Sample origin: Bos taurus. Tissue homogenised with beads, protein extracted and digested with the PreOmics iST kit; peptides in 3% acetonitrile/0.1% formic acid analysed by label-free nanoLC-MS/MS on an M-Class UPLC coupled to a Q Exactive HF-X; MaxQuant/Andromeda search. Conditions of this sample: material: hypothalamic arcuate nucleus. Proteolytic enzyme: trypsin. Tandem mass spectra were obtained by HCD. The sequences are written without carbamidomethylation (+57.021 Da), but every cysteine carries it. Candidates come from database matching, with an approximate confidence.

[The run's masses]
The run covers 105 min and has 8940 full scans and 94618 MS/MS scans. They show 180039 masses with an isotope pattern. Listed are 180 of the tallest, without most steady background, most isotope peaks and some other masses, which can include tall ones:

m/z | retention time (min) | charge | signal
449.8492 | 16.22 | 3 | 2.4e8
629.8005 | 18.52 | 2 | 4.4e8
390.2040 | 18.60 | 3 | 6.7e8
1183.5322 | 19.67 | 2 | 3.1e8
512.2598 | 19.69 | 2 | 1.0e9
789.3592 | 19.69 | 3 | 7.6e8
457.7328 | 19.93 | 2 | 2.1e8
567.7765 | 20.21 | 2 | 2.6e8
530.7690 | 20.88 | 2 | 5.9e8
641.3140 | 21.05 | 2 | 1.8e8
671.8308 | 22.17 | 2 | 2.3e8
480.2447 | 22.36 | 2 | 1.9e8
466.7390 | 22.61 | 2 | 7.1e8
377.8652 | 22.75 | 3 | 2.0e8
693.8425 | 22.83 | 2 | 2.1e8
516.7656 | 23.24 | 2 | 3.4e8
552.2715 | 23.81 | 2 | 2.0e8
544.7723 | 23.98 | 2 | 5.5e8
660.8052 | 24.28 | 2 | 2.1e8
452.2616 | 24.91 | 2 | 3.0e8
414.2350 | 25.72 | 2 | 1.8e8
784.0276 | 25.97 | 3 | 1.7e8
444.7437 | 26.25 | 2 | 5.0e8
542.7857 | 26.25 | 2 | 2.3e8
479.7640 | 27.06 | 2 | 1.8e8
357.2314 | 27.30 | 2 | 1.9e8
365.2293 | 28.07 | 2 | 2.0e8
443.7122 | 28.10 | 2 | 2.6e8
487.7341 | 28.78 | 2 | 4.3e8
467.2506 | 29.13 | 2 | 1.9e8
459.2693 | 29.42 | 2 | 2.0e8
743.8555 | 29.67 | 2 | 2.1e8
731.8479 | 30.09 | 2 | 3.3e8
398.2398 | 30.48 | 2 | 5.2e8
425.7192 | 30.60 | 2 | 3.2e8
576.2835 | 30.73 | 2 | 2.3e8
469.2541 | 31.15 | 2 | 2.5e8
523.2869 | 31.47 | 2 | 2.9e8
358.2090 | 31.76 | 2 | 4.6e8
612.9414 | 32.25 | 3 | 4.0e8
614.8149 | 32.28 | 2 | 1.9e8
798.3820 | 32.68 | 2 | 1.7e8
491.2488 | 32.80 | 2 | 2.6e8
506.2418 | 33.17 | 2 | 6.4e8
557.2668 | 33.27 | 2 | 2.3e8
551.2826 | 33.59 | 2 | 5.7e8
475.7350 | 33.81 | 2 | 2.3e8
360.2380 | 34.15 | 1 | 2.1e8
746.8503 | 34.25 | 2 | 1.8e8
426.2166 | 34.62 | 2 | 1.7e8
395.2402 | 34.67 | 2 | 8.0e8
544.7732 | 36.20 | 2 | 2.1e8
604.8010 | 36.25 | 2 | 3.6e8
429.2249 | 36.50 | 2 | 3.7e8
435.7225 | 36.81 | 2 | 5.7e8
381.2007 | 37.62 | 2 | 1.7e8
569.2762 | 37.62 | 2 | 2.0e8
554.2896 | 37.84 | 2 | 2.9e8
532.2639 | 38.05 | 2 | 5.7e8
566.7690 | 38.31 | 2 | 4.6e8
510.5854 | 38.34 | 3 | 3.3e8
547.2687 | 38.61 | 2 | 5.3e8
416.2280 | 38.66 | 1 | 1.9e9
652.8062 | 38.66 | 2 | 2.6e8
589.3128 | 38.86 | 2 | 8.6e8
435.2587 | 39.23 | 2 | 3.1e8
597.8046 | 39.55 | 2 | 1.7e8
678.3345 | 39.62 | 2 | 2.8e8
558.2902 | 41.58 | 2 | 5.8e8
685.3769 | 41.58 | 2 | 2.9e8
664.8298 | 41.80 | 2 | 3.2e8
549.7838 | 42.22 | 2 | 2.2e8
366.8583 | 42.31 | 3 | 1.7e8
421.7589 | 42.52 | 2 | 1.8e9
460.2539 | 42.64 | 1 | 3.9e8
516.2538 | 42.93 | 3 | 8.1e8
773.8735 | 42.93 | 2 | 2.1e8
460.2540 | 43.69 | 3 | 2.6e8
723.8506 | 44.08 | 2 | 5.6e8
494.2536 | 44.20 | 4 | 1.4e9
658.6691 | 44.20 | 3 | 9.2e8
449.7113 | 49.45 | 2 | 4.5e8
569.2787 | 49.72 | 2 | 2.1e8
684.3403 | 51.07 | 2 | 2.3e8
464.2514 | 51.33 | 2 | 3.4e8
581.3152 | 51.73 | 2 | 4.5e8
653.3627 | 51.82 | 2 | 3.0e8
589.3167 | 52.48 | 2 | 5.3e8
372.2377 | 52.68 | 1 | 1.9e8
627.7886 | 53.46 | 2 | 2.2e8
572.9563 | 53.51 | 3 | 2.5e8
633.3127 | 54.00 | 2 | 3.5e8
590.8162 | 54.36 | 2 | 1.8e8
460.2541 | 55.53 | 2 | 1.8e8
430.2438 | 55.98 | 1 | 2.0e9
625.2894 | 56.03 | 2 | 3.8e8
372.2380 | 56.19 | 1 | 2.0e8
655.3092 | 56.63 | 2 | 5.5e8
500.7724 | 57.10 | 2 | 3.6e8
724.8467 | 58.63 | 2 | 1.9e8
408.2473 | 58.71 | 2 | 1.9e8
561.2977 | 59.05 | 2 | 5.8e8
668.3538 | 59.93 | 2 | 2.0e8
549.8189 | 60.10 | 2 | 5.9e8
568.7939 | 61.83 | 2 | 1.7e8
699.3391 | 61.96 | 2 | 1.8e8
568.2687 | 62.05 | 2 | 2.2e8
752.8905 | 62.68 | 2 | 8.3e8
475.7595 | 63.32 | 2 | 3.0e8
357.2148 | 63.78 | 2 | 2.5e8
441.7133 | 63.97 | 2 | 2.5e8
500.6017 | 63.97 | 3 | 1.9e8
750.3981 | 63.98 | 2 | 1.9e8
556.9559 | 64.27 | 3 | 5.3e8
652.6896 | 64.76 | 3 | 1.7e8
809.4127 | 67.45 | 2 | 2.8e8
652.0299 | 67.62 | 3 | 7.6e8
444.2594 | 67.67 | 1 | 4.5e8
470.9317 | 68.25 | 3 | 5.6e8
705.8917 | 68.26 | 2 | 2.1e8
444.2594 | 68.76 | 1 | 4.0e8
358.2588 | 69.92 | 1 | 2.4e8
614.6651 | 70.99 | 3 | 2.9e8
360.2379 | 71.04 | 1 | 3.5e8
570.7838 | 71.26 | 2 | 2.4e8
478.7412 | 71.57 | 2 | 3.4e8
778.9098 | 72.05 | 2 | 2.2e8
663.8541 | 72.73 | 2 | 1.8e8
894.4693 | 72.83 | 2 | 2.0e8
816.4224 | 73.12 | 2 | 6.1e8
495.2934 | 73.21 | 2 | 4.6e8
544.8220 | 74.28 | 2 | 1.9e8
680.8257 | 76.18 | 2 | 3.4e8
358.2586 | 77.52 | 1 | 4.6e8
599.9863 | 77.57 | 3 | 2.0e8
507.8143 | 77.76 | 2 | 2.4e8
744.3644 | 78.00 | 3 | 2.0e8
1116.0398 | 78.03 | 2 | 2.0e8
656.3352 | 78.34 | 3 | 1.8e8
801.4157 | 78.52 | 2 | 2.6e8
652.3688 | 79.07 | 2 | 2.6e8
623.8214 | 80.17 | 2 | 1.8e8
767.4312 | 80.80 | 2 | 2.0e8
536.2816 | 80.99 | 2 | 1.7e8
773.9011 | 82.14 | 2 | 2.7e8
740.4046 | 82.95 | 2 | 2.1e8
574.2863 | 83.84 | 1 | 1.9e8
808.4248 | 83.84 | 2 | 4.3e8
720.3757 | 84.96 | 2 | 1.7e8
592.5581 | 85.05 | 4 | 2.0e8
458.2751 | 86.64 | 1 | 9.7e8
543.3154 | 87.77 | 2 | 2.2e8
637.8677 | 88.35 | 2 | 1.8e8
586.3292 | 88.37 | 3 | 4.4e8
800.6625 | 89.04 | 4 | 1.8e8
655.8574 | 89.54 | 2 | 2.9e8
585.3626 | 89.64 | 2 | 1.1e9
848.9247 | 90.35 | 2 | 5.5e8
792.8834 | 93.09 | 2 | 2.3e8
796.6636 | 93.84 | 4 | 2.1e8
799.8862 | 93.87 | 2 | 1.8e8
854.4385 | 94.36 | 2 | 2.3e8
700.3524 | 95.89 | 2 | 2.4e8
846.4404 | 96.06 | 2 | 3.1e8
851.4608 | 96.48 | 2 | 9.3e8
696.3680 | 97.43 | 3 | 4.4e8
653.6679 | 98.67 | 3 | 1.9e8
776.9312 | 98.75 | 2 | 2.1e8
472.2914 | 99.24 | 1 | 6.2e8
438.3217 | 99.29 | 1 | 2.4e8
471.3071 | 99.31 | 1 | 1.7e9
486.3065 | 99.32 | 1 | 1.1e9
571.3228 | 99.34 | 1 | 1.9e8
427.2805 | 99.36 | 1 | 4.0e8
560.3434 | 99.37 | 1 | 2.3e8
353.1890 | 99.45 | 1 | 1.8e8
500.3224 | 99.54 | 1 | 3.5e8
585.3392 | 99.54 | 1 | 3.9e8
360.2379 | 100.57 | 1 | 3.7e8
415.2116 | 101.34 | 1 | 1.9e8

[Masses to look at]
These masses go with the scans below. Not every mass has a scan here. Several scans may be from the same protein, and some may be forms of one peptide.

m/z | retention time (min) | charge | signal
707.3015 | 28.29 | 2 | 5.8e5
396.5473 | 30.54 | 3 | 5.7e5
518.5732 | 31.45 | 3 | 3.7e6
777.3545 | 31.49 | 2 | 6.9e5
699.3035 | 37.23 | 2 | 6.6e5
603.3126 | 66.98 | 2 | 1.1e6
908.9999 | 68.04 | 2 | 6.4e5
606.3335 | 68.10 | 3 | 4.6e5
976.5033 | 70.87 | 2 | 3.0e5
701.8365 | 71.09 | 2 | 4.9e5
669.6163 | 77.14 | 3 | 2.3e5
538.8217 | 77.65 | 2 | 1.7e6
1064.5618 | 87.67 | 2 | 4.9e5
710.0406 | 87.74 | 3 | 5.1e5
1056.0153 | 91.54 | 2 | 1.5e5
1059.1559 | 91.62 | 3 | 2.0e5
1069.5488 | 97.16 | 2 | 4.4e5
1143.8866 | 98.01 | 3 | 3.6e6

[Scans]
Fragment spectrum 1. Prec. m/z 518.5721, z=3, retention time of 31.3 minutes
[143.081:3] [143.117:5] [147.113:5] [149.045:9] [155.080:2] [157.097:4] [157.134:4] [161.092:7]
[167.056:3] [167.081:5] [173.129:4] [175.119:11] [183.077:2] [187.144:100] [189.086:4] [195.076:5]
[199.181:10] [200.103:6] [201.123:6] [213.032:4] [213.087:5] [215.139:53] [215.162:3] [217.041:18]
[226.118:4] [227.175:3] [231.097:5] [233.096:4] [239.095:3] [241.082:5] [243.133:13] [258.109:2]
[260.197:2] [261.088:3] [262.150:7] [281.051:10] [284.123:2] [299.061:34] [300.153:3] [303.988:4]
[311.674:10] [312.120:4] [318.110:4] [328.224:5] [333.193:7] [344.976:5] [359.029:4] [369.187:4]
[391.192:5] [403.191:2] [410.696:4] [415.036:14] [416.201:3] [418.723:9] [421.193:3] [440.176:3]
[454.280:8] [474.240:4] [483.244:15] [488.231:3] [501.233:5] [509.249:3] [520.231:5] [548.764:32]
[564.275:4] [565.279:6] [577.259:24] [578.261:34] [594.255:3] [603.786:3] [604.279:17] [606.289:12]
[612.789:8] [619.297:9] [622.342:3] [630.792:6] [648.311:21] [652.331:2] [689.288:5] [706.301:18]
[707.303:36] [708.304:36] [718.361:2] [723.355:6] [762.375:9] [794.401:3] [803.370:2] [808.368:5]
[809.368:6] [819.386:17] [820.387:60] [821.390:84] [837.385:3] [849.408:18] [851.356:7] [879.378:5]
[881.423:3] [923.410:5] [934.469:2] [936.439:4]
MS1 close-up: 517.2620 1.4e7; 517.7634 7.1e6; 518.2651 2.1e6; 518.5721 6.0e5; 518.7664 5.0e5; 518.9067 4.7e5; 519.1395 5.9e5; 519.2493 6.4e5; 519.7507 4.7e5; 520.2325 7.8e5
Assignment: EEAQMEVDQYRR (very strong, 99%)
Source protein: V-type proton ATPase subunit G 2 (ATP6V1G2, Q0VCV6)
Labelled peaks: 175.119 y1+ +R | 622.342 y4+ +QYR | 311.674 y4++ | 369.187 y5++ +D | 418.723 y6++ +V | 483.244 y7++ +E | 548.764 y8++ +M | 612.789 y9++ +Q | 648.311 y10++ +A | 474.240 y7-H2O++ | 603.786 y9-H2O++ | 604.279 y9-NH3++ | 241.082 b2-H2O+ | 312.120 b3-H2O+ | 440.176 b4-H2O+ | 231.097 a2+
Another precursor seems to contribute: TSSGVTGDWK/2 at m/z 519.25, with 147.113 y1+ | 189.086 b2+ | 333.193 y2+ | 606.289 y5+ | 762.375 y7+ | 849.408 y8+ | 936.439 y9+

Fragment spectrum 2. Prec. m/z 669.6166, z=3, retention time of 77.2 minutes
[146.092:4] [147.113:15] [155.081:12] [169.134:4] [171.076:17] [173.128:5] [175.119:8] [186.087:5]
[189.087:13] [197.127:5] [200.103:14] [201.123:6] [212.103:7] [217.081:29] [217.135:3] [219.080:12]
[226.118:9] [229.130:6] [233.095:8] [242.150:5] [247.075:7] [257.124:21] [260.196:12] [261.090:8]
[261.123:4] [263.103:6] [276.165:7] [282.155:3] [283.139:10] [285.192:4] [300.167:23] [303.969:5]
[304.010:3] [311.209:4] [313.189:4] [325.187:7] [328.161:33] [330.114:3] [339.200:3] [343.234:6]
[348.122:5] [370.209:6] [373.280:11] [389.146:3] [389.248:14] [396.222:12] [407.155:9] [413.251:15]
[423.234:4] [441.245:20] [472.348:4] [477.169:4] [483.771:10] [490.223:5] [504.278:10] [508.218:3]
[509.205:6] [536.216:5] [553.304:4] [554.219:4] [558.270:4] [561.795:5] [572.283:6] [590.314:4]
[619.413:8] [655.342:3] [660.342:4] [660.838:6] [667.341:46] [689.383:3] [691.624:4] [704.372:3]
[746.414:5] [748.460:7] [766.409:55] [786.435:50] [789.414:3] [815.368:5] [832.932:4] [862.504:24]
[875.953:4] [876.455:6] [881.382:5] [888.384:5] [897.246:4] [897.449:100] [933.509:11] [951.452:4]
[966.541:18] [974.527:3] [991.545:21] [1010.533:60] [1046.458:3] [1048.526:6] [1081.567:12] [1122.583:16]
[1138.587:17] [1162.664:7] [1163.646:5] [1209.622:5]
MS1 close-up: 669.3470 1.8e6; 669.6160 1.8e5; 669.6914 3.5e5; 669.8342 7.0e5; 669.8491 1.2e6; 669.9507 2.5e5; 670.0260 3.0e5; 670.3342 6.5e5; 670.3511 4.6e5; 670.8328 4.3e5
Assignment: DMMDAFIHSAGADSGDGGPR (strong, 90%)
Source protein: 17-alpha-hydroxyprogesterone aldolase (CYP1B1, F1MNG1)
Labelled peaks: 175.119 y1+ +R | 558.270 y6+ | 888.384 y10+ | 1046.458 y12+ +SA | 815.368 y17++ | 247.075 b2+ +DM | 219.080 a2+
Another precursor seems to contribute: GAAGALMVYDITR/2 at m/z 669.35, with 200.103 b3+ | 257.124 b4+ | 276.165 y2+ | 328.161 b5+ | 441.245 b6+ | 504.278 y4+ | 667.341 y5+ | 766.409 y6+ | 897.449 y7+ | 1010.533 y8+ | 1081.567 y9+

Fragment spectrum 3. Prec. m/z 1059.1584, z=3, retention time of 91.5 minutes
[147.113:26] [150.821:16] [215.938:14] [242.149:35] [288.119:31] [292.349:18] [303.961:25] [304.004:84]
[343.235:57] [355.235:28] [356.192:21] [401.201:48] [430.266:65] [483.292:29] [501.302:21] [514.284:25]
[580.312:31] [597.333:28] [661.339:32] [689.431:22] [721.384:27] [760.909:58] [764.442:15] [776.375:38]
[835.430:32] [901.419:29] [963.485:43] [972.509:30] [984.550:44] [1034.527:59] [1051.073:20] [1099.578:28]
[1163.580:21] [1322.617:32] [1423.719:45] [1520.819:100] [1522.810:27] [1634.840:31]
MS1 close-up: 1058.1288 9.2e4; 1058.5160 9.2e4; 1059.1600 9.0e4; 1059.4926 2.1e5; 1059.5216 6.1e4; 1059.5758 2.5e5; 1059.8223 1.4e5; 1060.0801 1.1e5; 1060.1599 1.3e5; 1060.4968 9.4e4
Assignment: TGELIFDPVSASDTGDFTCQAQNGYASPVK (strong, 90%)
Source protein: Junctional adhesion molecule A (F11R, Q9XT56)
Labelled peaks: 147.113 y1+ +K | 343.235 y3+ +PV | 430.266 y4+ +S | 501.302 y5+ +A | 721.384 y7+ +GY | 835.430 y8+ +N | 963.485 y9+ +Q | 1034.527 y10+ +A | 1322.617 y12+ +CQ | 288.119 b3+ +TGE | 401.201 b4+ +L | 514.284 b5+ +I | 776.375 b7+ +FD | 972.509 b9+ +PV | 483.292 y5-H2O+ | 242.149 y5-H2O++

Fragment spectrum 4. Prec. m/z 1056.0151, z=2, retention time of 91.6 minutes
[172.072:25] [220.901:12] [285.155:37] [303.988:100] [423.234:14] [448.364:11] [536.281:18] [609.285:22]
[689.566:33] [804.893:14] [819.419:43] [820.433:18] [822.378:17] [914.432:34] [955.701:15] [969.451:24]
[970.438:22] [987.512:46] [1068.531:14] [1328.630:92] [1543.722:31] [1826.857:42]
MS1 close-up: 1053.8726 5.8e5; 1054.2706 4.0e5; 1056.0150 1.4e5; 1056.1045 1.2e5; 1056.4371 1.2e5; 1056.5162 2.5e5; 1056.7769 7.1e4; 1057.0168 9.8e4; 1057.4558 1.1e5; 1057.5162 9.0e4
Assignment: NGLPSVTNPYVFNGDFVDR (strong, 90%)
Source protein: Serine/threonine-protein phosphatase with EF-hands (PPEF1, F1MBQ1)
Labelled peaks: 536.281 y4+ | 822.378 y7+ +NGD | 969.451 y8+ +F | 1068.531 y9+ +V | 1328.630 y11+ +PY | 1543.722 y13+ +TN | 1826.857 y16+ +PSV | 172.072 b2+ +NG | 285.155 b3+ +L

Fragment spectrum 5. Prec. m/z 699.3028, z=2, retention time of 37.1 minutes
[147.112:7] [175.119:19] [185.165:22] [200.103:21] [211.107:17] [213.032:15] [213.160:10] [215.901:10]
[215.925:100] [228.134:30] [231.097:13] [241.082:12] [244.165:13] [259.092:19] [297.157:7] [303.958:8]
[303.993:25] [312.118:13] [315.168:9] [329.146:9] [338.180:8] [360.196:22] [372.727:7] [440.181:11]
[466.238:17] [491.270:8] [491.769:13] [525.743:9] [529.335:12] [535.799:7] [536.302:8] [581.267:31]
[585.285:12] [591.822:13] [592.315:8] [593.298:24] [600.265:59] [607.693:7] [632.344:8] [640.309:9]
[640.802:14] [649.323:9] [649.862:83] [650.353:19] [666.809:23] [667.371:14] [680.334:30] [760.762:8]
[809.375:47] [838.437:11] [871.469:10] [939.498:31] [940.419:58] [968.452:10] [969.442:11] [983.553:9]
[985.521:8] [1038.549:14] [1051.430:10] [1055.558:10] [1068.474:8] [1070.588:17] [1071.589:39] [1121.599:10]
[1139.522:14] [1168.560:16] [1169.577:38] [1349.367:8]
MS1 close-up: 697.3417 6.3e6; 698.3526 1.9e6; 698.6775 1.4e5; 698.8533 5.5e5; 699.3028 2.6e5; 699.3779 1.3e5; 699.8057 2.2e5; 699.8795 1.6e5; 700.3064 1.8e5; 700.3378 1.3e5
Assignment: EEAQMEVDQYR (very strong, 99%)
Source protein: V-type proton ATPase subunit G 2 (ATP6V1G2, Q0VCV6)
Labelled peaks: 175.119 y1+ +R | 338.180 y2+ +Y | 466.238 y3+ +Q | 581.267 y4+ +D | 680.334 y5+ +V | 809.375 y6+ +E | 940.419 y7+ +M | 1068.474 y8+ +Q | 1139.522 y9+ +A | 259.092 b2+ +EE | 525.743 y8-H2O++ | 241.082 b2-H2O+ | 312.118 b3-H2O+ | 440.181 b4-H2O+ | 231.097 a2+ | 329.146 int(EAQ)

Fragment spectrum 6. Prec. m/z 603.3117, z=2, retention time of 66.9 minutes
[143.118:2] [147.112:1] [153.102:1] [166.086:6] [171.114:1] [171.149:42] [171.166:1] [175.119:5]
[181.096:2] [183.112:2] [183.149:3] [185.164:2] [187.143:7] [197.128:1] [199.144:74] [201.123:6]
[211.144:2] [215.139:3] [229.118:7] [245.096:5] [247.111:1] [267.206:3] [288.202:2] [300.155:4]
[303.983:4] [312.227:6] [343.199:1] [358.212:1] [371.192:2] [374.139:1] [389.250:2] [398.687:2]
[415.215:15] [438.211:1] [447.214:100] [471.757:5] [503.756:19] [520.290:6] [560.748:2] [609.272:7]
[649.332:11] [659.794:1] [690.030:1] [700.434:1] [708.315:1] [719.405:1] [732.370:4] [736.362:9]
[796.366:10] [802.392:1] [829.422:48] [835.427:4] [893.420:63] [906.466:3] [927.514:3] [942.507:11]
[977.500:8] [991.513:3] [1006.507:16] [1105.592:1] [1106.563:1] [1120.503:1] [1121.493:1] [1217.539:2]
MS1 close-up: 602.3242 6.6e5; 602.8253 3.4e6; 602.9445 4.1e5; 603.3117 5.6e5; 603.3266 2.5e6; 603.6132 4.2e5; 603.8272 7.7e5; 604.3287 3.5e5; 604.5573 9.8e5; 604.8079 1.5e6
Assignment: VEAAVGEDLFR (strong, 90%)
Source protein: glutathione transferase (GSTT3, Q0VCS8)
Labelled peaks: 175.119 y1+ +R | 736.362 y6+ | 835.427 y7+ +V | 906.466 y8+ +A | 977.500 y9+ +A | 229.118 b2+ +VE | 300.155 b3+ +A | 371.192 b4+ +A | 201.123 a2+ | 343.199 a4+
Another precursor seems to contribute: VVLPMEM[+15.9949]TIR/2 at m/z 602.83, with 199.144 b2+ | 288.202 y2+ | 312.227 b3+ | 389.250 y3+ | 796.366 y6+ | 893.420 y7+ | 1006.507 y8+

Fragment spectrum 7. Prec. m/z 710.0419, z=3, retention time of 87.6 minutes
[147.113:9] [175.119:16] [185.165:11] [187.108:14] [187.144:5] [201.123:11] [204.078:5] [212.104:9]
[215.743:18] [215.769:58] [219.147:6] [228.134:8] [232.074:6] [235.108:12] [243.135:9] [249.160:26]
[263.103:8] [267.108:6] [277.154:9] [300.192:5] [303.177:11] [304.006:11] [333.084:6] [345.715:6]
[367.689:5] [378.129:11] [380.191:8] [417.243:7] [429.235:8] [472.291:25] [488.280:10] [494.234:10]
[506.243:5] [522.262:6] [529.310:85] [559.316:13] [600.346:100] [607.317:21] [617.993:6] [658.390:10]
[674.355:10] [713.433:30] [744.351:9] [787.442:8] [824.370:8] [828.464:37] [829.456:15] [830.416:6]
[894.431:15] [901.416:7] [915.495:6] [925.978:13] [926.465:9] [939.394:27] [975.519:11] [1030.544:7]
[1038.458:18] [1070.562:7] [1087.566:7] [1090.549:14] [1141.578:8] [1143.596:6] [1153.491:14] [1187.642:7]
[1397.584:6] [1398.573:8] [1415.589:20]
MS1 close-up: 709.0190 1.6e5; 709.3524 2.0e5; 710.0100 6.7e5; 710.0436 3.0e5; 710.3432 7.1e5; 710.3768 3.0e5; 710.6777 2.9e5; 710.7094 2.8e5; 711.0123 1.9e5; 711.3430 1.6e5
Assignment: SVIELDSPTVTAEQVAAIER (strong, 90%)
Source protein: Alanyl-tRNA editing protein Aarsd1 (AARSD1, Q32LK1)
Labelled peaks: 175.119 y1+ +R | 417.243 y3+ +IE | 488.280 y4+ +A | 559.316 y5+ +A | 658.390 y6+ +V | 915.495 y8+ +EQ | 1087.566 y10+ +TA | 187.108 b2+ +SV | 300.192 b3+ +I | 429.235 b4+ +E | 1070.562 y10-NH3+
Another precursor seems to contribute: EHINLGCDVDFDIAGPSIR/3 at m/z 710.01, with 267.108 b2+ | 380.191 b3+ | 472.291 y4+ | 494.234 b4+ | 529.310 y5+ | 600.346 y6+ | 607.317 b5+ | 713.433 y7+ | 824.370 b7+ | 939.394 b8+ | 1090.549 y10+ | 1153.491 b10+ | 1415.589 b12+

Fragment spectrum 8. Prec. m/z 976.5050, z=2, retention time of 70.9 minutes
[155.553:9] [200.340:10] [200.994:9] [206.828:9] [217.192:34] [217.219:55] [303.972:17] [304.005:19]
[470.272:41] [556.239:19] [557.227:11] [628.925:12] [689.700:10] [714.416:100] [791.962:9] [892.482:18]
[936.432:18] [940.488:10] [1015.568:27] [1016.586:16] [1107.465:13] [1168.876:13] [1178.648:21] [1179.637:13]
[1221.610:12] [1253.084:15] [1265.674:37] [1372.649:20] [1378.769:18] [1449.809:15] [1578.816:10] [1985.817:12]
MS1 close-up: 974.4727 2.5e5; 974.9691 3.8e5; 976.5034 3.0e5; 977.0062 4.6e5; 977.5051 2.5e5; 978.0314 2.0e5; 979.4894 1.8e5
Assignment: GTNTEALSYSTLPGNVISK (strong, 90%)
Source protein: Adhesion G protein-coupled receptor B3 (ADGRB3, A0A3Q1MHE7)
Labelled peaks: 714.416 y7+ | 1015.568 y10+ +STL | 1178.648 y11+ +Y | 1265.674 y12+ +S | 1378.769 y13+ +L | 1449.809 y14+ +A | 1578.816 y15+ +E | 556.239 b6-H2O+ | 557.227 b6-NH3+

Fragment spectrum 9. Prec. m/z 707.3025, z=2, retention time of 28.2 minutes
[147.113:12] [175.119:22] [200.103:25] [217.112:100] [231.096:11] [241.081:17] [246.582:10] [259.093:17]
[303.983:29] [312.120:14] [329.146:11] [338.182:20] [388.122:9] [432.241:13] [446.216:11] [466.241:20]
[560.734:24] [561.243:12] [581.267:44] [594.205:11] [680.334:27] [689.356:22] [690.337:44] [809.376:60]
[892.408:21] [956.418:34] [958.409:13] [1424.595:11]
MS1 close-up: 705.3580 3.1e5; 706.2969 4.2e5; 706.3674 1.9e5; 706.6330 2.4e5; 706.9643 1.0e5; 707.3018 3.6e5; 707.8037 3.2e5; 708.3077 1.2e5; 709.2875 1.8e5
Against scan 5, the neutral mass is about 16.00 Da heavier. Shared peaks include that scan's b2+, y1+, y2+, y3+, y4+, y5+ and y6+. Moved by the same mass: scan 5's y7+ to 956.418.
Assignment: EEAQM[+15.9949]EVDQYR (very strong, 99%)
Source protein: V-type proton ATPase subunit G 2 (ATP6V1G2, Q0VCV6)
Labelled peaks: 175.119 y1+ +R | 338.182 y2+ +Y | 466.241 y3+ +Q | 581.267 y4+ +D | 680.334 y5+ +V | 809.376 y6+ +E | 956.418 y7+ +M[+15.9949] | 259.093 b2+ +EE | 241.081 b2-H2O+ | 312.120 b3-H2O+ | 231.096 a2+ | 200.103 int(AQ) | 329.146 int(EAQ)

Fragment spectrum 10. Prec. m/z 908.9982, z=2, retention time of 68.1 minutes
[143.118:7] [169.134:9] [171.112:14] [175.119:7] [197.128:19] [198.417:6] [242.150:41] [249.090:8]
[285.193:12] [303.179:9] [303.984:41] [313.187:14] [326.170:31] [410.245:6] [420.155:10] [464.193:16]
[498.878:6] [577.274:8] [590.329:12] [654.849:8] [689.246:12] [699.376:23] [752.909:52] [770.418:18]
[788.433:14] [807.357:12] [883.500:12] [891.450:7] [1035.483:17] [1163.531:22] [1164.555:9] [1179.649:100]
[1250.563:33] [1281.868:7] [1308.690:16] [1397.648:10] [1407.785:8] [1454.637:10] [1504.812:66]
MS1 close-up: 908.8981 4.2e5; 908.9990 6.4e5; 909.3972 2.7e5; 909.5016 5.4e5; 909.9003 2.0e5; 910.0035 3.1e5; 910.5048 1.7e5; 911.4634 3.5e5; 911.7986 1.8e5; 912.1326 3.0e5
Assignment: AVAAPVEPAQLAGPELQR (very strong, 99%)
Source protein: Peptide deformylase (PDF, F1N5S7)
Labelled peaks: 175.119 y1+ +R | 303.179 y2+ +Q | 699.376 y6+ | 770.418 y7+ +A | 883.500 y8+ +L | 1179.649 y11+ +PAQ | 590.329 y11++ | 1308.690 y12+ +E | 654.849 y12++ | 1504.812 y14+ +PV | 752.909 y14++ | 788.433 y15++ +A | 171.112 b2+ +AV | 242.150 b3+ +A | 313.187 b4+ +A | 410.245 b5+ +P | 143.118 a2+ | 285.193 a4+ | 169.134 int(PV-CO) | 197.128 int(PV) | 326.170 int(PVE)

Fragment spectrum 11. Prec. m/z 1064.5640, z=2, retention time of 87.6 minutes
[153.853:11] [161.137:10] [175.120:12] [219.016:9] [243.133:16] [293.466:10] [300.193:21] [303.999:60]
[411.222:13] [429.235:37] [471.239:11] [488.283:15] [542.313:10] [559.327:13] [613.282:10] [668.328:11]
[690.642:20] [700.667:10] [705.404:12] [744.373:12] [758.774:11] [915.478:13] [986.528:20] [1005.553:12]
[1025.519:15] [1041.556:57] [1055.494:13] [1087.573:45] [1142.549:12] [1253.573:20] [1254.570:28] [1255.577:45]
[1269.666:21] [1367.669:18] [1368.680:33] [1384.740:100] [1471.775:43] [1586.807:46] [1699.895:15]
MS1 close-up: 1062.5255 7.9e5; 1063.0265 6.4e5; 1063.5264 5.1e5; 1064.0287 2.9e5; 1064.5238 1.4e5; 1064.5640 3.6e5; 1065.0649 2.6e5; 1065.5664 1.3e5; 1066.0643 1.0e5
The same neutral mass as scan 7, at another charge and at about the same time. The peaks in common include scan 7's b3+, b4+, y1+, y4+, y5+, y8+ and y10+.
Assignment: SVIELDSPTVTAEQVAAIER (very strong, 99%)
Source protein: Alanyl-tRNA editing protein Aarsd1 (AARSD1, Q32LK1)
Labelled peaks: 175.120 y1+ +R | 488.283 y4+ +AIE | 559.327 y5+ +A | 915.478 y8+ +EQV | 986.528 y9+ +A | 1087.573 y10+ +T | 1384.740 y13+ +PTV | 1471.775 y14+ +S | 1586.807 y15+ +D | 1699.895 y16+ +L | 300.193 b3+ +SVI | 429.235 b4+ +E | 542.313 b5+ +L | 744.373 b7+ +DS | 1041.556 b10+ +PTV | 1269.666 y12-H2O+ | 411.222 b4-H2O+ | 243.133 int(IE)

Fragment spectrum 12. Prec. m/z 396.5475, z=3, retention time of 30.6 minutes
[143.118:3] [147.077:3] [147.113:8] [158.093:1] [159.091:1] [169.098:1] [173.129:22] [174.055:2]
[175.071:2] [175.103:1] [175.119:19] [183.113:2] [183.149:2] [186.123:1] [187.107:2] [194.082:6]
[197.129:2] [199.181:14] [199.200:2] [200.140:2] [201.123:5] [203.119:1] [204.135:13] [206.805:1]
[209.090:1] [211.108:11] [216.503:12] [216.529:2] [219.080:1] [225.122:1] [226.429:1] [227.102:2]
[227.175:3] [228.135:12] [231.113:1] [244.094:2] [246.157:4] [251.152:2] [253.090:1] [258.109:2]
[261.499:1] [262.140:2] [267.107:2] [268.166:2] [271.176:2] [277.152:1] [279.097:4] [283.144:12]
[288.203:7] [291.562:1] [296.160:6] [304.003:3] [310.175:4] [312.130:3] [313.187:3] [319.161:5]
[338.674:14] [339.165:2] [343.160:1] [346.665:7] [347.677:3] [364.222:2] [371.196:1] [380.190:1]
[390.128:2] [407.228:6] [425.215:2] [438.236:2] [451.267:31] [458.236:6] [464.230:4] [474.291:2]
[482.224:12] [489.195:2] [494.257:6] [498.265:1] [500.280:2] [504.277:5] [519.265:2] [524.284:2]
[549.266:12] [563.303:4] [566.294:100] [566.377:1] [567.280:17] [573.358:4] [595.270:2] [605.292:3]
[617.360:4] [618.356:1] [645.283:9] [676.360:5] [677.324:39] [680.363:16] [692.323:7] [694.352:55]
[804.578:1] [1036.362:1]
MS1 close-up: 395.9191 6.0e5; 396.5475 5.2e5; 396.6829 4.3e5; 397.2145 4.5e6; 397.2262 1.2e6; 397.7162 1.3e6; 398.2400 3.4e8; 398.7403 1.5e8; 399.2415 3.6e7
Assignment: SLSSHLVTTDK (strong, 90%)
Source protein: Serine/threonine-protein phosphatase with EF-hands (PPEF1, F1MBQ1)
Labelled peaks: 147.113 y1+ +K | 262.140 y2+ +D | 464.230 y4+ +TT | 563.303 y5+ +V | 407.228 y7++ +HL | 494.257 y9++ +SS | 201.123 b2+ +SL | 183.113 b2-H2O+ | 173.129 a2+

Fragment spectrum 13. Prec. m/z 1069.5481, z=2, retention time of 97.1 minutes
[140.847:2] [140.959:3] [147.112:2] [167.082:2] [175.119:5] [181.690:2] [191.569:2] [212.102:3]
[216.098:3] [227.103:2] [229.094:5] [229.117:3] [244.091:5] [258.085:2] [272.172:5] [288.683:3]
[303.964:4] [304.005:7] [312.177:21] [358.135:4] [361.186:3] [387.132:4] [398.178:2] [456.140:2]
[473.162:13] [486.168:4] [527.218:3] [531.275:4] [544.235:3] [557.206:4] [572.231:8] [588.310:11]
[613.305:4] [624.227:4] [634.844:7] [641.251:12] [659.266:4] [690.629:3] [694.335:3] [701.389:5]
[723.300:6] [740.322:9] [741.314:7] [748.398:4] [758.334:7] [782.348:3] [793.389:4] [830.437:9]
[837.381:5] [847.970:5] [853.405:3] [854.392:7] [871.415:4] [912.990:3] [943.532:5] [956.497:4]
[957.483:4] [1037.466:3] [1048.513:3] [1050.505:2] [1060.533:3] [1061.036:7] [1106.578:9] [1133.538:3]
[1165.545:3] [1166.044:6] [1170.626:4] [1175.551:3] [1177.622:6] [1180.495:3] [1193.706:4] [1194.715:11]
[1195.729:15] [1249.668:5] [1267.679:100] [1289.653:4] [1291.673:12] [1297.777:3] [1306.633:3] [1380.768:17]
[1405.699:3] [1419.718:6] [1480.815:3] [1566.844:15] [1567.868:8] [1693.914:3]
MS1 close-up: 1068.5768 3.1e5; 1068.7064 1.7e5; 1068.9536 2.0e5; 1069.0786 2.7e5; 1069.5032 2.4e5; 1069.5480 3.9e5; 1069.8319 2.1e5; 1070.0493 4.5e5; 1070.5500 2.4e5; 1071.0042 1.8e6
Assignment: NNEDVSVIPPLFTVSVDHR (very strong, 99%)
Source protein: Translocon-associated protein subunit delta (SSR4, Q2TBX5)
Labelled peaks: 175.119 y1+ +R | 312.177 y2+ +H | 613.305 y5+ +SVD | 1170.626 y10+ | 1267.679 y11+ +P | 1380.768 y12+ +I | 229.094 b2+ +NN | 358.135 b3+ +E | 473.162 b4+ +D | 572.231 b5+ +V | 659.266 b6+ +S | 758.334 b7+ +V | 871.415 b8+ +I | 1249.668 y11-H2O+ | 456.140 b4-NH3+ | 641.251 b6-H2O+ | 740.322 b7-H2O+ | 853.405 b8-H2O+ | 854.392 b8-NH3+ | 544.235 a5+ | 1060.533 precursor-H2O++ | 1061.036 precursor-NH3++ | 216.098 int(NE-CO) | 244.091 int(NE)

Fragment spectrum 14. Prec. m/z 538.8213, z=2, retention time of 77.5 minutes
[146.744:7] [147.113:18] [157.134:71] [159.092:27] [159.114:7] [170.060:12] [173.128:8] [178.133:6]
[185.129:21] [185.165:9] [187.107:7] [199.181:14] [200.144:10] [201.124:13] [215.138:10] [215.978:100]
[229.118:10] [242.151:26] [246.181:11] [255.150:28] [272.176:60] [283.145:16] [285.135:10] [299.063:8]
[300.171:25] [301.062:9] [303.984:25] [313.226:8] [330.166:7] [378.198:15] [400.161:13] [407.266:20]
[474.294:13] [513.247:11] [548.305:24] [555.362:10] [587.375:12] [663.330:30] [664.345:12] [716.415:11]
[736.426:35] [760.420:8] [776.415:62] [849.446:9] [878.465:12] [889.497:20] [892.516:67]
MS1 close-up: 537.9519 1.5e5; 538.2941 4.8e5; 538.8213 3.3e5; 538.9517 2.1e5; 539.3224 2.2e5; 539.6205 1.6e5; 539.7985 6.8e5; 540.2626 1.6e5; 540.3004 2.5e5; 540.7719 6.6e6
Assignment: ALGVTEVFIK (very strong, 98%)
Source protein: Serpin family I member 1 (SERPINI1, E1BCA5)
Labelled peaks: 147.113 y1+ +K | 407.266 y3+ +FI | 736.426 y6+ +TEV | 892.516 y8+ +GV | 185.129 b2+ +AL | 242.151 b3+ +G | 157.134 a2+ | 330.166 int(VTE)

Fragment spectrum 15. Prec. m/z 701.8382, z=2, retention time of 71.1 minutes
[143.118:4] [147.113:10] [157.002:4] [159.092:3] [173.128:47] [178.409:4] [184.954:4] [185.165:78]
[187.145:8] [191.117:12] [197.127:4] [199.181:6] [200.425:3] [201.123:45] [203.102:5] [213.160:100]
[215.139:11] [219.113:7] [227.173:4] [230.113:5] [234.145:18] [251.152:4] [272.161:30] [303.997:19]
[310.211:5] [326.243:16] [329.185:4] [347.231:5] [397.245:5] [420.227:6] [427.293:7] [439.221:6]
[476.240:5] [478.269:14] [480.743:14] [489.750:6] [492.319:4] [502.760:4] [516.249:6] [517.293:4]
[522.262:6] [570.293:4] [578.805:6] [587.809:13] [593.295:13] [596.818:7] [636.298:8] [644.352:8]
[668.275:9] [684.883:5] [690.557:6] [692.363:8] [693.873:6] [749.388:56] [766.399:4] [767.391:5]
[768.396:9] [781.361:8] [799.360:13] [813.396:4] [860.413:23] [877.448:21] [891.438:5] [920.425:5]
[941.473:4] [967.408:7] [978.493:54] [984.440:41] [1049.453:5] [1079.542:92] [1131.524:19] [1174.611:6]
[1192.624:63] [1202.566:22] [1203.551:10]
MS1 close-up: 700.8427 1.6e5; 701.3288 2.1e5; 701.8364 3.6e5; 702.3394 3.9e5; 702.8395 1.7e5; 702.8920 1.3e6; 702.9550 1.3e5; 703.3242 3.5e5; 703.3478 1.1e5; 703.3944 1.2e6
Assignment: SLAFGQYSESWK (very strong, 98%)
Source protein: 17-alpha-hydroxyprogesterone aldolase (CYP1B1, F1MNG1)
Labelled peaks: 147.113 y1+ +K | 420.227 y3+ +SW | 636.298 y5+ +SE | 799.360 y6+ +Y | 984.440 y8+ +GQ | 1131.524 y9+ +F | 201.123 b2+ +SL | 272.161 b3+ +A | 781.361 y6-H2O+ | 967.408 y8-NH3+ | 173.128 a2+ | 159.092 immonium W

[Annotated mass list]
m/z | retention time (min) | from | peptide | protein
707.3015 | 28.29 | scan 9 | EEAQM[+15.9949]EVDQYR | ATP6V1G2
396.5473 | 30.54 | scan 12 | SLSSHLVTTDK | PPEF1
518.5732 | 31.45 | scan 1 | EEAQMEVDQYRR | ATP6V1G2
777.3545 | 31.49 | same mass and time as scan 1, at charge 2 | EEAQMEVDQYRR | ATP6V1G2
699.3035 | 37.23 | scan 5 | EEAQMEVDQYR | ATP6V1G2
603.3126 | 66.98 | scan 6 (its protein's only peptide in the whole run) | VEAAVGEDLFR | GSTT3 (rests on one peptide)
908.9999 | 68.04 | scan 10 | AVAAPVEPAQLAGPELQR | PDF
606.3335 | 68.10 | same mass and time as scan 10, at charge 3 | AVAAPVEPAQLAGPELQR | PDF
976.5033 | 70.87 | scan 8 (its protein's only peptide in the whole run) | GTNTEALSYSTLPGNVISK | ADGRB3 (rests on one peptide)
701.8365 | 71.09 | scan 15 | SLAFGQYSESWK | CYP1B1
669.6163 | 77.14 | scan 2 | DMMDAFIHSAGADSGDGGPR | CYP1B1
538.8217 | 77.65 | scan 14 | ALGVTEVFIK | SERPINI1
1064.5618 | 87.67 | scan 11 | SVIELDSPTVTAEQVAAIER | AARSD1
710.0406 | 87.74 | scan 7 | SVIELDSPTVTAEQVAAIER | AARSD1
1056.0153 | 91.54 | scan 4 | NGLPSVTNPYVFNGDFVDR | PPEF1
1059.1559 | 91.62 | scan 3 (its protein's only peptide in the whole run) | TGELIFDPVSASDTGDFTCQAQNGYASPVK | F11R (rests on one peptide)
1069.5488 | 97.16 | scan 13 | NNEDVSVIPPLFTVSVDHR | SSR4
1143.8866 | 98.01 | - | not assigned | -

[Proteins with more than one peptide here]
- Scans 1, 5 and 9: 2 peptides of V-type proton ATPase subunit G 2 (ATP6V1G2, Q0VCV6). These scans cover residues 38-49 of its 118 residues.
- Scans 2 and 15: 2 peptides of 17-alpha-hydroxyprogesterone aldolase (CYP1B1, F1MNG1). These scans cover residues 131-142 and 291-310 of its 539 residues.
- Scans 4 and 12: 2 peptides of Serine/threonine-protein phosphatase with EF-hands (PPEF1, F1MBQ1). These scans cover residues 196-214 and 530-540 of its 658 residues.